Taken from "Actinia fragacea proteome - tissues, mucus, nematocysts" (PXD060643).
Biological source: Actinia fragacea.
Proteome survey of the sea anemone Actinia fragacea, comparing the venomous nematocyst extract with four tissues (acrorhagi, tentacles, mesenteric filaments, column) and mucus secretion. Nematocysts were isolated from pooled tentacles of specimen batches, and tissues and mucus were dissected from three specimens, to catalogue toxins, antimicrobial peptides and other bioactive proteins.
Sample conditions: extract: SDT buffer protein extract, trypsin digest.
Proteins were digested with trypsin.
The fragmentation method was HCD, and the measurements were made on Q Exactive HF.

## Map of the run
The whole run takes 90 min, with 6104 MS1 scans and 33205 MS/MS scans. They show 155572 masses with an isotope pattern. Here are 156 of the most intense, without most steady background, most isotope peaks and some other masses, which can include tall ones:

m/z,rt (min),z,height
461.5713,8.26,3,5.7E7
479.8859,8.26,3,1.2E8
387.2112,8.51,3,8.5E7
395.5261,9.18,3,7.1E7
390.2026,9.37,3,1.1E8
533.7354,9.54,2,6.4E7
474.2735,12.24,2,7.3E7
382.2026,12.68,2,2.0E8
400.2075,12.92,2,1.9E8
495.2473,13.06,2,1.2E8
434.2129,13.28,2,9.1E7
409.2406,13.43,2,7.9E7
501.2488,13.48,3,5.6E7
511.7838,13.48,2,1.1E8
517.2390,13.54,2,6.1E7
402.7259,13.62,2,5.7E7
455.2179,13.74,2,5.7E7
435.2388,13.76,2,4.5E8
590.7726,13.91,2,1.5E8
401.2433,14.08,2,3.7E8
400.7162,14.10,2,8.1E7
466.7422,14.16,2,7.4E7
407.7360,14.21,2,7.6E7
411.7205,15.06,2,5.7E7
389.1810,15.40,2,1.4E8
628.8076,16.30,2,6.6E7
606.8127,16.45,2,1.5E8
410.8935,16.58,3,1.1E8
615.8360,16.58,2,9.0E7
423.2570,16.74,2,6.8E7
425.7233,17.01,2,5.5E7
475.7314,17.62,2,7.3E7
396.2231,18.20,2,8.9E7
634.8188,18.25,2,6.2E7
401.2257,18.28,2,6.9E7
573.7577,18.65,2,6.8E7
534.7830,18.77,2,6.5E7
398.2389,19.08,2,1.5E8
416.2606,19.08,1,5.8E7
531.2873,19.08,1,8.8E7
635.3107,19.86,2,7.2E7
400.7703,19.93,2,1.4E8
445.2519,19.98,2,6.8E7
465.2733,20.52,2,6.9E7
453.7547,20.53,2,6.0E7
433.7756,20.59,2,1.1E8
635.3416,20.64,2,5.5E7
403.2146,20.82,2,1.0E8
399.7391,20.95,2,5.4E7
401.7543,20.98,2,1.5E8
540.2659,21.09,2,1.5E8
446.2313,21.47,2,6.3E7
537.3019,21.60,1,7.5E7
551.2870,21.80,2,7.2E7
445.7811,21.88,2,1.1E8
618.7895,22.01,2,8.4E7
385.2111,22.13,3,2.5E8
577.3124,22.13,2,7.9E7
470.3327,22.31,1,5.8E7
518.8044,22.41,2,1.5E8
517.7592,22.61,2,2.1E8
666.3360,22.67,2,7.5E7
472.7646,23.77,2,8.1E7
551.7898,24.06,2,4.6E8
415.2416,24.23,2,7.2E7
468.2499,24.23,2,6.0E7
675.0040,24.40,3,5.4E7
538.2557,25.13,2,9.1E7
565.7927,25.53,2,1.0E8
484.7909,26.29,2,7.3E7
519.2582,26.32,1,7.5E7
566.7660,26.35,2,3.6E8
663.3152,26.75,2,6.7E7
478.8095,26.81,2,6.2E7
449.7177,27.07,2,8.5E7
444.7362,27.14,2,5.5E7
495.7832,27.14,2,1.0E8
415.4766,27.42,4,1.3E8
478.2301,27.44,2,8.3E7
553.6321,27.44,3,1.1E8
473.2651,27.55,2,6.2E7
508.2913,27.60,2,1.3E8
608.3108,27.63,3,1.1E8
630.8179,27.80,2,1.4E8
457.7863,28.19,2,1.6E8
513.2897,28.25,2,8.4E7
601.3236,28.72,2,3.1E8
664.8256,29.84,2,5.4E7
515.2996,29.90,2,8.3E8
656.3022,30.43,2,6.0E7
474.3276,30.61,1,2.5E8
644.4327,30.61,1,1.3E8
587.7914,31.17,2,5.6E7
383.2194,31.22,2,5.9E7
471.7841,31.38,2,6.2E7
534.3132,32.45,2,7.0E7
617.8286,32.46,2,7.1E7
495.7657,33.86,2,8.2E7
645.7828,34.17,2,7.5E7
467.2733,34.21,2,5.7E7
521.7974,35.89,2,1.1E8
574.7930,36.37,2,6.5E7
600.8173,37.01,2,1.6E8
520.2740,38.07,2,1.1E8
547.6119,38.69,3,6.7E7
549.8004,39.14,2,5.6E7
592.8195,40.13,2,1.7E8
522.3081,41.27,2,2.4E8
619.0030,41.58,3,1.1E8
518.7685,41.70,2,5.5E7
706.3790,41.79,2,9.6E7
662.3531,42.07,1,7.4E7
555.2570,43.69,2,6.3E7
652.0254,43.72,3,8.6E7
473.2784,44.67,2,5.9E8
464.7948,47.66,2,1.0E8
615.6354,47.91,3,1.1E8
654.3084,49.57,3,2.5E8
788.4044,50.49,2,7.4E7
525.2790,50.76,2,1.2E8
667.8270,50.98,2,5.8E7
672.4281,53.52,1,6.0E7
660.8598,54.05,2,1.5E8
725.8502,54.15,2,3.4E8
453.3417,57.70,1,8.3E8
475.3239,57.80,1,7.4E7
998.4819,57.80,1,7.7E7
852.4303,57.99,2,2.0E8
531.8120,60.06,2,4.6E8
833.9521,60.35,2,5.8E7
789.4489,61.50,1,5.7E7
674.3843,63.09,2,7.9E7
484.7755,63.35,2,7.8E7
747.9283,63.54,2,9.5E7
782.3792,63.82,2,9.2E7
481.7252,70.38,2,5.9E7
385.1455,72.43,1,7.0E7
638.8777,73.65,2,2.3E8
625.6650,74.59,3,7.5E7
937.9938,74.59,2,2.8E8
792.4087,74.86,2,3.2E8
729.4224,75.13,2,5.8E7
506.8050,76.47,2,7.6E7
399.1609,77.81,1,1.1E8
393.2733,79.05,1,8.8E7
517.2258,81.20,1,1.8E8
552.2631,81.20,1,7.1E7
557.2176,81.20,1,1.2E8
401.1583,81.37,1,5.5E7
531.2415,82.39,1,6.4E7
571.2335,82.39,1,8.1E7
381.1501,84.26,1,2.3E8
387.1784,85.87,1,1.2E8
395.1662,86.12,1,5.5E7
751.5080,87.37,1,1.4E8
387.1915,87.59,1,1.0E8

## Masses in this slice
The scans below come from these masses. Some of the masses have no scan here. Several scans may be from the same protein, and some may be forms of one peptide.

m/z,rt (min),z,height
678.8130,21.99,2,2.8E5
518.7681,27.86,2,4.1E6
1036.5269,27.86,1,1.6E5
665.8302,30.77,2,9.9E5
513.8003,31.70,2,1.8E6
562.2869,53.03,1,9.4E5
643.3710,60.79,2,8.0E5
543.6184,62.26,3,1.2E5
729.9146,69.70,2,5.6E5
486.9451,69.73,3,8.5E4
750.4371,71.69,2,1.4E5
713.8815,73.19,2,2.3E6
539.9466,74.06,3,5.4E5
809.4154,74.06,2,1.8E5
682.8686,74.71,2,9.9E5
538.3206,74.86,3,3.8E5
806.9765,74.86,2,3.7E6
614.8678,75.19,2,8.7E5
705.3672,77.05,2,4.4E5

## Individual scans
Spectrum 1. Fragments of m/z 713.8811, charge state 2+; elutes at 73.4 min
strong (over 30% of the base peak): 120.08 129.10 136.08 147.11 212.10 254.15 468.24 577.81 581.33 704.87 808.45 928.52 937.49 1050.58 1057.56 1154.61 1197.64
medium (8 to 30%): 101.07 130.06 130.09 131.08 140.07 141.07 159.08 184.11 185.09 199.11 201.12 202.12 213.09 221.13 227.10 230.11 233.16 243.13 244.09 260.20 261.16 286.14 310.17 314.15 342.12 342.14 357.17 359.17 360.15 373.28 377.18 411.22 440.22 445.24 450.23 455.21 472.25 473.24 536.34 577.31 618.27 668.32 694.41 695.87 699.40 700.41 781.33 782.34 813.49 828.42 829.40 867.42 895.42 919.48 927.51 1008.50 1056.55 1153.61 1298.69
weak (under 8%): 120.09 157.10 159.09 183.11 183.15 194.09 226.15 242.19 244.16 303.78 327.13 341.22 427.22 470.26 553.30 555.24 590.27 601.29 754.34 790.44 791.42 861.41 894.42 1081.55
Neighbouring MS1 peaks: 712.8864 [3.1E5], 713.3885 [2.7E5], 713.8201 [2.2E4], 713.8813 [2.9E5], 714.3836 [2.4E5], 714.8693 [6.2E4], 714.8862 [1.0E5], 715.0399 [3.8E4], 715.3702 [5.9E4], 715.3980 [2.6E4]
Shortlist:
#1 QTFLENLLGTYK (confidence 99%)
Fragment assignments: y1 at 147.11; y2 at 310.17; y3 at 411.22; y4 at 468.24; y5 at 581.33; y6 at 694.41; y7 at 808.45; y8 at 937.49; y9 at 1050.58; y10 at 1197.64; y11 at 1298.69; b2 at 230.11; b3 at 377.18; y1-H2O at 129.10; y1-NH3 at 130.09; y4-H2O at 450.23; y7-H2O at 790.44; y7-NH3 at 791.42; y8-H2O at 919.48; b2-H2O at 212.10; b2-NH3 at 213.09; b3-H2O at 359.17; b3-NH3 at 360.15; b4-H2O at 472.25; b4-NH3 at 473.24; b5-H2O at 601.29; b7-H2O at 828.42; b7-NH3 at 829.40; a1 at 101.07; a2 at 202.12; parent-H2O++ at 704.87; int. GT-CO at 131.08; int. GT-H2O at 141.07; int. GT at 159.08; int. FL-CO at 233.16; int. LE at 243.13; int. EN at 244.09; int. FL at 261.16; int. NLL at 341.22; int. LEN at 357.17; int. LENL at 470.26; immonium F at 120.08; immonium Y at 136.08

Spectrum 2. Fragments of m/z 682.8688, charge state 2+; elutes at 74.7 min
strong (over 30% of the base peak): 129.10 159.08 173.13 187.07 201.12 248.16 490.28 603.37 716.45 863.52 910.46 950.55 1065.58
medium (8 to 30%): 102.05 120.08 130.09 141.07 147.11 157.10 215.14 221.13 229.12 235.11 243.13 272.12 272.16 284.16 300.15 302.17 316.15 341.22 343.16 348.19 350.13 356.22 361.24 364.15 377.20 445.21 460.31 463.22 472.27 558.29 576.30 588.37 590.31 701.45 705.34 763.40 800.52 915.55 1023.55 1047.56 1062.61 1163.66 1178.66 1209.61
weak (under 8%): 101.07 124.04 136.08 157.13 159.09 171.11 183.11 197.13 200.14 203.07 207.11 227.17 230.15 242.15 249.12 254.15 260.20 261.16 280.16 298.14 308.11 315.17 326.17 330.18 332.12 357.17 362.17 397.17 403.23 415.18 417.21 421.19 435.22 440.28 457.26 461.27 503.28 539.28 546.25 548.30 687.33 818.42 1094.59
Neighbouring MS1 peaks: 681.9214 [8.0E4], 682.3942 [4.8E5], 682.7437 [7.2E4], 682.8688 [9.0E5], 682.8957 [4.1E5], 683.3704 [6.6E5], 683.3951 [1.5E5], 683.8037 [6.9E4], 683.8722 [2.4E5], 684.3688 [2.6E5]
Shortlist:
#1 GELDSFLIEITK (confidence 99%)
Fragment assignments: y1 at 147.11; y2 at 248.16; y3 at 361.24; y4 at 490.28; y5 at 603.37; y6 at 716.45; y7 at 863.52; y8 at 950.55; y9 at 1065.58; y10 at 1178.66; b2 at 187.07; b3 at 300.15; b4 at 415.18; y1-H2O at 129.10; y1-NH3 at 130.09; y2-H2O at 230.15; y4-H2O at 472.27; y9-H2O at 1047.56; b4-H2O at 397.17; a2 at 159.08; a3 at 272.16; int. IT-H2O at 197.13; int. LD-CO at 201.12; int. DS at 203.07; int. SF-CO at 207.11; int. IT at 215.14; int. LI at 227.17; int. LD at 229.12; int. SF at 235.11; int. EL at 243.13; int. FL at 261.16; int. LDS-H2O at 298.14; int. LDS at 316.15; int. SFL-H2O at 330.18; int. DSF-H2O at 332.12; int. SFL at 348.19; int. DSF at 350.13; int. LIE at 356.22; int. IEIT at 457.26; int. SFLI at 461.27; int. LDSF at 463.22; int. FLIE at 503.28; immonium E at 102.05; immonium F at 120.08

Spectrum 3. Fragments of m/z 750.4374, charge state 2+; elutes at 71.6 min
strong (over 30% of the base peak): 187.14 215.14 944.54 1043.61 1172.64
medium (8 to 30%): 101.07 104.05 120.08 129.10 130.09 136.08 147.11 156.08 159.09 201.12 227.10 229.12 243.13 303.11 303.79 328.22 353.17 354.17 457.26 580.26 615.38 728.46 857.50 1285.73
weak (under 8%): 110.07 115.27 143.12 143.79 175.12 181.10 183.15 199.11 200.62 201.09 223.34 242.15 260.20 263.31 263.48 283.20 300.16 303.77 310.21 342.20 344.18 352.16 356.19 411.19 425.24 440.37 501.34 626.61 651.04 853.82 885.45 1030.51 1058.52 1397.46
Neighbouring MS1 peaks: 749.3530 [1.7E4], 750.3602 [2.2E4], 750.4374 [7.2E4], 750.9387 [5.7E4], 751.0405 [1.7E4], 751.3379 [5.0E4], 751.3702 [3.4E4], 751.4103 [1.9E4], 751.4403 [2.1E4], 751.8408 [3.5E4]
Shortlist:
#1 TILEVSELNQLLK (confidence 99%)
Fragment assignments: y1 at 147.11; y2 at 260.20; y4 at 501.34; y5 at 615.38; y6 at 728.46; y7 at 857.50; y8 at 944.54; y9 at 1043.61; y10 at 1172.64; y11 at 1285.73; b2 at 215.14; b3 at 328.22; b4 at 457.26; y1-H2O at 129.10; y1-NH3 at 130.09; b3-H2O at 310.21; a2 at 187.14; int. EV-CO at 201.12; int. EV at 229.12; int. QL at 242.15; int. LE at 243.13; int. LEV at 342.20; int. LNQ at 356.19; immonium Q at 101.07

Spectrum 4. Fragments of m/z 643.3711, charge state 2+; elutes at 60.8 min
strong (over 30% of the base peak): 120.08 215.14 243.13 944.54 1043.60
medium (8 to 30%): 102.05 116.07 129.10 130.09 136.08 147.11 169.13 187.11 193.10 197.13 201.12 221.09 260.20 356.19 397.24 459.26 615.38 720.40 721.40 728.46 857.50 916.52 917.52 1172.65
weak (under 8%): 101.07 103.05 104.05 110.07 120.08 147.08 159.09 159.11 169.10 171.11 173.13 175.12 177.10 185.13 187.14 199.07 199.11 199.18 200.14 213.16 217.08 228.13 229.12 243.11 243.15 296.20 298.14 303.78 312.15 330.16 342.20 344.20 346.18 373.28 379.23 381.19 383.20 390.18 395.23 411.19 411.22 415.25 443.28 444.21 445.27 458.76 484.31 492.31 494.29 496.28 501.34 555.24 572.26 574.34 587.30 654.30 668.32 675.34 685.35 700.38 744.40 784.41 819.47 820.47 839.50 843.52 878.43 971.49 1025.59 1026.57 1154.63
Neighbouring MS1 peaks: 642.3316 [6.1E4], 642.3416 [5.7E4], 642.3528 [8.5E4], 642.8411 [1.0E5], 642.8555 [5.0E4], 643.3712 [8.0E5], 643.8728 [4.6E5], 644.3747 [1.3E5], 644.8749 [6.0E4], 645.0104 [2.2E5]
Against scan 3, the neutral mass is about 214.13 Da lighter. The peaks in common include scan 3's y2, y4, y5, y6, y7, y8, y9 and y10. Shifted by that mass: that scan's b4 to 243.13 (b2 here).
Shortlist:
#1 LEVSELNQLLK (confidence 99%)
Fragment assignments: y1 at 147.11; y2 at 260.20; y3 at 373.28; y4 at 501.34; y5 at 615.38; y6 at 728.46; y7 at 857.50; y8 at 944.54; y9 at 1043.60; y10 at 1172.65; b2 at 243.13; b3 at 342.20; y1-H2O at 129.10; y1-NH3 at 130.09; y4-NH3 at 484.31; y7-H2O at 839.50; y9-H2O at 1025.59; y9-NH3 at 1026.57; y10-H2O at 1154.63; b4-H2O at 411.22; a2 at 215.14; int. VS-CO at 159.11; int. VS-H2O at 169.10; int. VS at 187.11; int. SE-H2O at 199.07; int. LN-CO at 200.14; int. EV-CO at 201.12; int. SE at 217.08; int. LN at 228.13; int. EV at 229.12; int. NQ at 243.11; int. SEL-H2O at 312.15; int. SEL at 330.16; int. LNQ at 356.19; int. SELN at 444.21; immonium Q at 101.07; immonium E at 102.05

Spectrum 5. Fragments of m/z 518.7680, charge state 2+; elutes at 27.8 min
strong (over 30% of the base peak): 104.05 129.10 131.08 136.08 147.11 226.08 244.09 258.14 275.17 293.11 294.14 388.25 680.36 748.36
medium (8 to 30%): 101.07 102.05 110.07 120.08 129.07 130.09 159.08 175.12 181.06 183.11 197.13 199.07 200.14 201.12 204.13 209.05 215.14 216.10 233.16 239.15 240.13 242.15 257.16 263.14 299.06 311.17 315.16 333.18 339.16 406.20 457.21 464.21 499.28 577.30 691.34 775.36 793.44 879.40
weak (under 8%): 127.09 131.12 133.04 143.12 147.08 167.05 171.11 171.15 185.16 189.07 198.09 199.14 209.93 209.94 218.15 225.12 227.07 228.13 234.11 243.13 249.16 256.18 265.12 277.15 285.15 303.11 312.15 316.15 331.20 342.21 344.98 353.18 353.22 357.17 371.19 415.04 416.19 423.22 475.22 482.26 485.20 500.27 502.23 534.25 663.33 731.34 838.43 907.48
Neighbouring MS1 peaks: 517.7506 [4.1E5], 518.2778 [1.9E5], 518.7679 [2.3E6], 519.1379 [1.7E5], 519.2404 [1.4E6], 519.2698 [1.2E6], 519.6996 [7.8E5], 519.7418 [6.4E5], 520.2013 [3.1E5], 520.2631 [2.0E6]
Shortlist:
#1 ENIYELQK (confidence 99%)
Fragment assignments: y1 at 147.11; y2 at 275.17; y3 at 388.25; y5 at 680.36; y6 at 793.44; y7 at 907.48; b2 at 244.09; b3 at 357.17; y1-H2O at 129.10; y1-NH3 at 130.09; y2-H2O at 257.16; y2-NH3 at 258.14; y4-H2O at 499.28; y4-NH3 at 500.27; y5-NH3 at 663.33; b2-H2O at 226.08; b2-NH3 at 227.07; b3-H2O at 339.16; b4-H2O at 502.23; a1 at 102.05; a2 at 216.10; int. ELQ-H2O at 353.18; int. ELQ at 371.19; int. IYE at 406.20; int. YELQ at 534.25; immonium Q at 101.07; immonium Y at 136.08

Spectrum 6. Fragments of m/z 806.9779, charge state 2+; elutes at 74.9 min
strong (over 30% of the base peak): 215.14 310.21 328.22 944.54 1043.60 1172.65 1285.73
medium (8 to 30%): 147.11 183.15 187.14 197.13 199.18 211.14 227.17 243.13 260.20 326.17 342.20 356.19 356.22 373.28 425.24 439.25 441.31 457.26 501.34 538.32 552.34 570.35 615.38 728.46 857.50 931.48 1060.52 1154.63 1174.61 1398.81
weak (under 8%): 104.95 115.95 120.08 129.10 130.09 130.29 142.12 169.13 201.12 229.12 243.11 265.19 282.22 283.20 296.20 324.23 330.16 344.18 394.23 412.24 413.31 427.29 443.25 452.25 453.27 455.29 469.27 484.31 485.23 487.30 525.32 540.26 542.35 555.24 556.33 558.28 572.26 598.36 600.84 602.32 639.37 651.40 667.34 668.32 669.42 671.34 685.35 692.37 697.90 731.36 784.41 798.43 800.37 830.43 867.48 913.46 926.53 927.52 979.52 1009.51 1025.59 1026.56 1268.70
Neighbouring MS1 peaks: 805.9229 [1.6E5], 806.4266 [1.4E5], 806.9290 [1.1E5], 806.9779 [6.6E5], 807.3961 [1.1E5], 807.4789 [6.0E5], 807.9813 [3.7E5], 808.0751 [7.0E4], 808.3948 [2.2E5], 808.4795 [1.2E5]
Relative to scan 3, the neutral mass is about 113.08 Da heavier. Shared peaks include scan 3's y4, y5, y6, y7, y8, y9, y10 and y11. Moved by the same mass: that scan's b2 to 328.22 (b3 here), b3 to 441.31 (b4 here), b4 to 570.35 (b5 here).
Shortlist:
#1 LTILEVSELNQLLK (confidence 99%)
Fragment assignments: y1 at 147.11; y2 at 260.20; y3 at 373.28; y4 at 501.34; y5 at 615.38; y6 at 728.46; y7 at 857.50; y8 at 944.54; y9 at 1043.60; y10 at 1172.65; y11 at 1285.73; y12 at 1398.81; b2 at 215.14; b3 at 328.22; b4 at 441.31; b5 at 570.35; b6 at 669.42; y1-H2O at 129.10; y1-NH3 at 130.09; y4-NH3 at 484.31; y8-H2O at 926.53; y8-NH3 at 927.52; y9-H2O at 1025.59; y10-H2O at 1154.63; y11-NH3 at 1268.70; b2-H2O at 197.13; b3-H2O at 310.21; b5-H2O at 552.34; b6-H2O at 651.40; b8-H2O at 867.48; a2 at 187.14; a4 at 413.31; a5 at 542.35; int. IL-CO at 199.18; int. IL at 227.17; int. NQ at 243.11; int. LE at 243.13; int. SEL at 330.16; int. LEV at 342.20; int. LNQ at 356.19; int. ILE at 356.22; int. ILEV at 455.29; int. TILE at 457.26; int. LNQL at 469.27; int. ELNQ at 485.23
Likely also present: DIPILETVEDIQAR, 2+, precursor 806.43. Ions: b2 at 229.12; b3 at 326.17; b4 at 439.25; y4 at 487.30; y5 at 602.32; y6 at 731.36; y7 at 830.43; y8 at 931.48; y9 at 1060.52

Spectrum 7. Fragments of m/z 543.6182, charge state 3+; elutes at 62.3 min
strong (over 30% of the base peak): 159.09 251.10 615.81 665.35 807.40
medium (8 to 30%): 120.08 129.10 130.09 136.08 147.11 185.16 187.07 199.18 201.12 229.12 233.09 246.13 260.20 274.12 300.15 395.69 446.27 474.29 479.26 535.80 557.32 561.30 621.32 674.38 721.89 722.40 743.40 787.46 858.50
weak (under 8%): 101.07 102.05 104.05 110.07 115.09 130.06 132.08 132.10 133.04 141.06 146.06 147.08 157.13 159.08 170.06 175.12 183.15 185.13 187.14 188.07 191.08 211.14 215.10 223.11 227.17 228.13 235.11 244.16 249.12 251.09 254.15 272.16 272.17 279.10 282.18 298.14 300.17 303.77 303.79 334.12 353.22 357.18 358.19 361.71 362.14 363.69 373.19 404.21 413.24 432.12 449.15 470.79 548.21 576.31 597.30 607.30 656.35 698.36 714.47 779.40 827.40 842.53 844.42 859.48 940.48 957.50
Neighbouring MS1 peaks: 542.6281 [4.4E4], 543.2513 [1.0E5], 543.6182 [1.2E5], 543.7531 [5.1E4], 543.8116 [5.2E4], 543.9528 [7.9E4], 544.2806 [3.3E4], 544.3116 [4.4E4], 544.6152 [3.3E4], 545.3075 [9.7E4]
Shortlist:
#1 ADLVC[+57.0215]LLEEASRPR (confidence 99%)
Fragment assignments: y1 at 175.12; y2 at 272.17; y6++ at 358.19; y7 at 844.42; y8 at 957.50; y8++ at 479.26; y9++ at 535.80; y10++ at 615.81; y11++ at 665.35; y12++ at 721.89; y13++ at 779.40; b2 at 187.07; b3 at 300.15; y6-NH3 at 698.36; y7-NH3 at 827.40; y8-NH3 at 940.48; y10-NH3++ at 607.30; y11-H2O++ at 656.35; a2 at 159.08; a3 at 272.16; int. LVC[+57.0215] at 373.19; immonium E at 102.05; immonium C(cam) at 133.04

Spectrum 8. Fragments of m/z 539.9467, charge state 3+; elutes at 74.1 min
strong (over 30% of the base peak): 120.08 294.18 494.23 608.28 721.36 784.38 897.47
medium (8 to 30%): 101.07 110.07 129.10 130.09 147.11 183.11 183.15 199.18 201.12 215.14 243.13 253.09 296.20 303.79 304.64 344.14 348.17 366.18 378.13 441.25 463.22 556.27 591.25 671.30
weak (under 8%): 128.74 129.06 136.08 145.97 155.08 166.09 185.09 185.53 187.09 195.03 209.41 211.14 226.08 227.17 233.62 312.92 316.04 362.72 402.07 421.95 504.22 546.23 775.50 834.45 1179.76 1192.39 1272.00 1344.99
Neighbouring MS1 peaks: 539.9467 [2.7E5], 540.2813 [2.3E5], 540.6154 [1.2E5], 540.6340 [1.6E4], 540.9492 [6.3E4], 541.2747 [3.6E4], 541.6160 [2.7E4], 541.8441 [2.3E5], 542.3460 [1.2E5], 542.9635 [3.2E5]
Shortlist:
#1 HDLQNLLLDDFFK (confidence 99%)
Fragment assignments: y1 at 147.11; y2 at 294.18; y3 at 441.25; y4 at 556.27; y5 at 671.30; y6 at 784.38; y7 at 897.47; b2 at 253.09; b3 at 366.18; b4 at 494.23; b5 at 608.28; b5++ at 304.64; b6 at 721.36; y1-H2O at 129.10; y1-NH3 at 130.09; b3-H2O at 348.17; b5-NH3 at 591.25; int. LL-CO at 199.18; int. LL at 227.17; int. LDD at 344.14; int. DDF at 378.13; immonium Q at 101.07; immonium H at 110.07; immonium F at 120.08

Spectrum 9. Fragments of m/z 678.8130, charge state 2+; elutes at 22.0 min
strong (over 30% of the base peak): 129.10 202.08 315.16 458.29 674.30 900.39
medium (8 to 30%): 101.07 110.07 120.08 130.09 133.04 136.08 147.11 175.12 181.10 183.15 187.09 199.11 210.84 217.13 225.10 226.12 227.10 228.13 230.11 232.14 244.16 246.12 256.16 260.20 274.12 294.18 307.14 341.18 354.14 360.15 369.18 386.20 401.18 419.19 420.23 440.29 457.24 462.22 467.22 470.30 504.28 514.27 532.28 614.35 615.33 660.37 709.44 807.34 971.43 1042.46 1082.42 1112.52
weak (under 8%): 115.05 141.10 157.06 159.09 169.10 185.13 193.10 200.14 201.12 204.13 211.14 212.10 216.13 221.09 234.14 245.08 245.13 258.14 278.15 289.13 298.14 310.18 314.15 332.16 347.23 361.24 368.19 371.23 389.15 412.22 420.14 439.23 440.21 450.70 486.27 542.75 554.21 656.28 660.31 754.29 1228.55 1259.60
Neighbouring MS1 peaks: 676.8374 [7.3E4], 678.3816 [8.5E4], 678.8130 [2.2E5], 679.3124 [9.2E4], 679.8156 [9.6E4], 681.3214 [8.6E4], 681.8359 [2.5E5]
Shortlist:
#1 SNLAAPEPDDAEK (confidence 99%)
Fragment assignments: y1 at 147.11; y4 at 462.22; y6 at 674.30; y8 at 900.39; y8++ at 450.70; y9 at 971.43; y10 at 1042.46; b2 at 202.08; b3 at 315.16; b4 at 386.20; b5 at 457.24; y1-H2O at 129.10; y1-NH3 at 130.09; y2-H2O at 258.14; y6-H2O at 656.28; b3-NH3 at 298.14; b4-H2O at 368.19; b4-NH3 at 369.18; b5-H2O at 439.23; b5-NH3 at 440.21; int. LAA at 256.16; int. PEPDD at 554.21

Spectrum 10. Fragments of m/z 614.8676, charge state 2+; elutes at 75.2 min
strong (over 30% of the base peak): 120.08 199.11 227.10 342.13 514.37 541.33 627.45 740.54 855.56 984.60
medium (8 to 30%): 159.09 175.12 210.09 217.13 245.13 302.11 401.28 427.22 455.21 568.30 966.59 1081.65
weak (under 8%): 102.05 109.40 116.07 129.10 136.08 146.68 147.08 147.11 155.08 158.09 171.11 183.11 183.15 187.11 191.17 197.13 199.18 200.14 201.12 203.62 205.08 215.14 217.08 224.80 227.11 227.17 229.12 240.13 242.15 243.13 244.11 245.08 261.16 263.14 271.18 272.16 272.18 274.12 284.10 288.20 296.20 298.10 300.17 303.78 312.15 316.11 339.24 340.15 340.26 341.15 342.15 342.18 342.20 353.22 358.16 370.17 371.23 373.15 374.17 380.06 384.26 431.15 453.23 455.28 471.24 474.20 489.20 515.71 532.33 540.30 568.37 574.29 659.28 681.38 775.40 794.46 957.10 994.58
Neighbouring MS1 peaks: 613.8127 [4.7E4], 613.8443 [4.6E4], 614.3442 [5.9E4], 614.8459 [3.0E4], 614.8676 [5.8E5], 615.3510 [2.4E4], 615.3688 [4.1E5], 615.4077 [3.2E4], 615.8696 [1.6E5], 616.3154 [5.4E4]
Shortlist:
#1 FPEDLLLIIR (confidence 99%)
Fragment assignments: y1 at 175.12; y2 at 288.20; y3 at 401.28; y4 at 514.37; y5 at 627.45; y6 at 740.54; y7 at 855.56; y8 at 984.60; y9 at 1081.65; y9++ at 541.33; b2 at 245.13; b3 at 374.17; b4 at 489.20; y1-NH3 at 158.09; y2-NH3 at 271.18; y3-NH3 at 384.26; y8-H2O at 966.59; y9-H2O++ at 532.33; b2-H2O at 227.11; a2 at 217.13; int. PE-CO at 199.11; int. LL-CO at 199.18; int. DL-CO at 201.12; int. ED-CO at 217.08; int. PE at 227.10; int. LL at 227.17; int. DL at 229.12; int. ED at 245.08; int. EDL-H2O at 340.15; int. LLL at 340.26; int. PED at 342.13; int. DLL at 342.20; int. EDL at 358.16; int. PEDL at 455.21; int. DLLL at 455.28; int. EDLL at 471.24; int. PEDLL at 568.30; int. PEDLLL at 681.38; immonium E at 102.05; immonium F at 120.08

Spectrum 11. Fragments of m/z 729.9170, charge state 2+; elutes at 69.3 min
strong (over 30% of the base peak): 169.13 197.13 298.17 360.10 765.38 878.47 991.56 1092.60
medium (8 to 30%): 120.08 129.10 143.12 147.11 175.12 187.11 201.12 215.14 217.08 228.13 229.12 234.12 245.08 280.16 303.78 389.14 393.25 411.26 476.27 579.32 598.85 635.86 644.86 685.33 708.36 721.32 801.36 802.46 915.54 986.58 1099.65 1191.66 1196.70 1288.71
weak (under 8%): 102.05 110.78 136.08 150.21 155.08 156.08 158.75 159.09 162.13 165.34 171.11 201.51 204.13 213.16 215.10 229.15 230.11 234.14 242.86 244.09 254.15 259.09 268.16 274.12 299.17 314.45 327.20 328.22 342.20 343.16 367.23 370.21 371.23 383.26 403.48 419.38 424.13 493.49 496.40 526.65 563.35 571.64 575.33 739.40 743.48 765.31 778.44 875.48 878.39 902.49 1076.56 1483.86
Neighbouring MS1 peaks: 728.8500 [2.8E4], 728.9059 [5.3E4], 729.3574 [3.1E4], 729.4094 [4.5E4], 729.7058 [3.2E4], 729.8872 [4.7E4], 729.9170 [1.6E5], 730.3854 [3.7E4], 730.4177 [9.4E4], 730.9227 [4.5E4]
Shortlist:
#1 GIPVTLIGESVFAR (confidence 99%)
Fragment assignments: y1 at 175.12; y5 at 579.32; y6 at 708.36; y7 at 765.38; y8 at 878.47; y9 at 991.56; y10 at 1092.60; y11 at 1191.66; y12 at 1288.71; y12++ at 644.86; b2 at 171.11; b3 at 268.16; b4 at 367.23; y12-H2O++ at 635.86; b6-H2O at 563.35; a2 at 143.12; int. PVT-H2O at 280.16; int. PVT at 298.17; int. TLI at 328.22; int. IPVT at 411.26; immonium E at 102.05; immonium F at 120.08

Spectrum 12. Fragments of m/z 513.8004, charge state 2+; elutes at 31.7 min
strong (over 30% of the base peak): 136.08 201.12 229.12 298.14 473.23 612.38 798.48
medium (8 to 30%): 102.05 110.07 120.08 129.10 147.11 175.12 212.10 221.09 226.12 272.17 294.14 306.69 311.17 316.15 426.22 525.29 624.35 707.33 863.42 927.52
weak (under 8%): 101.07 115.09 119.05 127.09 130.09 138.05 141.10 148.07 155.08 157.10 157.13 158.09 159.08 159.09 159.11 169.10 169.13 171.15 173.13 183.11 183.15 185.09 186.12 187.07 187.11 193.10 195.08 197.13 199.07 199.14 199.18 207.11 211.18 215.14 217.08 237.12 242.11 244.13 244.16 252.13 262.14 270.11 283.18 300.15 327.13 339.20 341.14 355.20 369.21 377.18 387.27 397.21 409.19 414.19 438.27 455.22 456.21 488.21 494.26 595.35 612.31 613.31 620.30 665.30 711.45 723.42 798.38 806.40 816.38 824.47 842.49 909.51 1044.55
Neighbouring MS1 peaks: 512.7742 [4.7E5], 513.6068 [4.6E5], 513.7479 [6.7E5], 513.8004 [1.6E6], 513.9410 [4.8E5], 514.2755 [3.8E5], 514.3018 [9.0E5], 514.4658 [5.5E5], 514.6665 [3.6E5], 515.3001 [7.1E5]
Shortlist:
#1 VESVPQIVR (confidence 99%)
Fragment assignments: y1 at 175.12; y3 at 387.27; y5 at 612.38; y5++ at 306.69; y6 at 711.45; y7 at 798.48; y8 at 927.52; b2 at 229.12; b3 at 316.15; y1-NH3 at 158.09; y5-NH3 at 595.35; y8-H2O at 909.51; b3-H2O at 298.14; b4-H2O at 397.21; b5-H2O at 494.26; a2 at 201.12; int. SV-CO at 159.11; int. SV-H2O at 169.10; int. VP-CO at 169.13; int. SV at 187.11; int. VP at 197.13; int. ES-H2O at 199.07; int. ES at 217.08; int. PQ at 226.12; int. PQI at 339.20; int. VPQI at 438.27; immonium Q at 101.07; immonium E at 102.05

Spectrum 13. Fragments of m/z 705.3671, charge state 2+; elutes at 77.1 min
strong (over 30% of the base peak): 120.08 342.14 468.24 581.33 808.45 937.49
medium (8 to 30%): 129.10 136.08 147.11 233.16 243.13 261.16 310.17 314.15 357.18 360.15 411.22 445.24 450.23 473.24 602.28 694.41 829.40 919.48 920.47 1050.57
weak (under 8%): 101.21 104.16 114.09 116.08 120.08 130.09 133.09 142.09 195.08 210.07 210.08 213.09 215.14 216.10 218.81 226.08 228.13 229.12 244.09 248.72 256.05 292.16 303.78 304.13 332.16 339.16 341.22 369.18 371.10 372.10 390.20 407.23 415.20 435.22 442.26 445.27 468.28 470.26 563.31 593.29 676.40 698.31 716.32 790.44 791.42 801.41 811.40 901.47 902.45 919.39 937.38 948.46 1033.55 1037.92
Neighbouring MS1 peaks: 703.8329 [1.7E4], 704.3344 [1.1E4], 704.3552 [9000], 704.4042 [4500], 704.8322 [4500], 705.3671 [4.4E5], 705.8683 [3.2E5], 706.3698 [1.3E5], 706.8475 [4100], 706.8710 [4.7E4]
Relative to scan 1, the neutral mass is about 17.03 Da lighter. Recurring here: scan 1's y2, y3, y4, y5, y6, y7, y8 and y9. Shifted by that mass: scan 1's b2 to 213.09, b3 to 360.15.
Shortlist:
#1 [-17.0265]-QTFLENLLGTYK (confidence 99%)
Fragment assignments: y1 at 147.11; y2 at 310.17; y3 at 411.22; y4 at 468.24; y5 at 581.33; y6 at 694.41; y7 at 808.45; y8 at 937.49; y9 at 1050.57; b2 at 213.09; b3 at 360.15; b4 at 473.24; b5 at 602.28; b6 at 716.32; b7 at 829.40; y1-H2O at 129.10; y1-NH3 at 130.09; y2-H2O at 292.16; y4-H2O at 450.23; y5-H2O at 563.31; y6-H2O at 676.40; y7-H2O at 790.44; y7-NH3 at 791.42; y8-H2O at 919.48; y8-NH3 at 920.47; y9-NH3 at 1033.55; b2-H2O at 195.08; b3-H2O at 342.14; b6-H2O at 698.31; b7-H2O at 811.40; a3 at 332.16; a4 at 445.24; a7 at 801.41; int. LE-CO at 215.14; int. EN-CO at 216.10; int. EN-H2O at 226.08; int. NL at 228.13; int. FL-CO at 233.16; int. LE at 243.13; int. EN at 244.09; int. FL at 261.16; int. LEN-H2O at 339.16; int. NLL at 341.22; int. LEN at 357.18; int. FLE at 390.20; int. LGTY at 435.22; int. LENL at 470.26; immonium F at 120.08; immonium Y at 136.08

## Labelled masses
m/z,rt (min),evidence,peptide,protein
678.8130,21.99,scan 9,SNLAAPEPDDAEK,"39S ribosomal protein L12, mitochondrial-like (A0A6P8IX02)"
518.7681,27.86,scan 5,ENIYELQK,Uncharacterized protein LOC116300761 (A0A6P8IFS6)
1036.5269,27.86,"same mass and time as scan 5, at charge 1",ENIYELQK,Uncharacterized protein LOC116300761 (A0A6P8IFS6)
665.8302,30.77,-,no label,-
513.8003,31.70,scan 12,VESVPQIVR,"39S ribosomal protein L12, mitochondrial-like (A0A6P8IX02)"
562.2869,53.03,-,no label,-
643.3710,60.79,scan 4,LEVSELNQLLK,"39S ribosomal protein L12, mitochondrial-like (A0A6P8IX02)"
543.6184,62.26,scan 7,ADLVC[+57.0215]LLEEASRPR,Uncharacterized protein LOC116300761 (A0A6P8IFS6)
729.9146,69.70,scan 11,GIPVTLIGESVFAR,"6-phosphogluconate dehydrogenase, decarboxylating (A0A6P8IBN0)"
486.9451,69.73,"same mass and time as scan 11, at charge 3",GIPVTLIGESVFAR,"6-phosphogluconate dehydrogenase, decarboxylating (A0A6P8IBN0)"
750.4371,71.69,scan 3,TILEVSELNQLLK,"39S ribosomal protein L12, mitochondrial-like (A0A6P8IX02)"
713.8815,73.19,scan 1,QTFLENLLGTYK,Uncharacterized protein LOC116300761 (A0A6P8IFS6)
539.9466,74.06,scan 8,HDLQNLLLDDFFK,"6-phosphogluconate dehydrogenase, decarboxylating (A0A6P8IBN0)"
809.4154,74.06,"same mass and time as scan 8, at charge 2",HDLQNLLLDDFFK,"6-phosphogluconate dehydrogenase, decarboxylating (A0A6P8IBN0)"
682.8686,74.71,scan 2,GELDSFLIEITK,"6-phosphogluconate dehydrogenase, decarboxylating (A0A6P8IBN0)"
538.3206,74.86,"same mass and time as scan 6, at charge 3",LTILEVSELNQLLK,"39S ribosomal protein L12, mitochondrial-like (A0A6P8IX02)"
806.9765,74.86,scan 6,LTILEVSELNQLLK,"39S ribosomal protein L12, mitochondrial-like (A0A6P8IX02)"
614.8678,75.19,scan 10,FPEDLLLIIR,Uncharacterized protein LOC116300761 (A0A6P8IFS6)
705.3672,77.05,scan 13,[-17.0265]-QTFLENLLGTYK,Uncharacterized protein LOC116300761 (A0A6P8IFS6)

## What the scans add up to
- Scans 1, 5, 7, 10 and 13: 4 peptides of Uncharacterized protein LOC116300761 (LOC116300761, A0A6P8IFS6, Actinia tenebrosa). These scans cover residues 362-371, 647-660, 727-738 and 746-753 of its 1041 residues.
- Scans 2, 8 and 11: 3 peptides of 6-phosphogluconate dehydrogenase, decarboxylating (LOC116298045, A0A6P8IBN0, Actinia tenebrosa). These scans cover residues 227-238, 276-289 and 385-397 of its 484 residues.
- Scans 3, 4, 6, 9 and 12: 5 peptides of 39S ribosomal protein L12, mitochondrial-like (LOC116304913, A0A6P8IX02, Actinia tenebrosa). These scans cover residues 25-37, 53-66 and 139-147 of its 173 residues.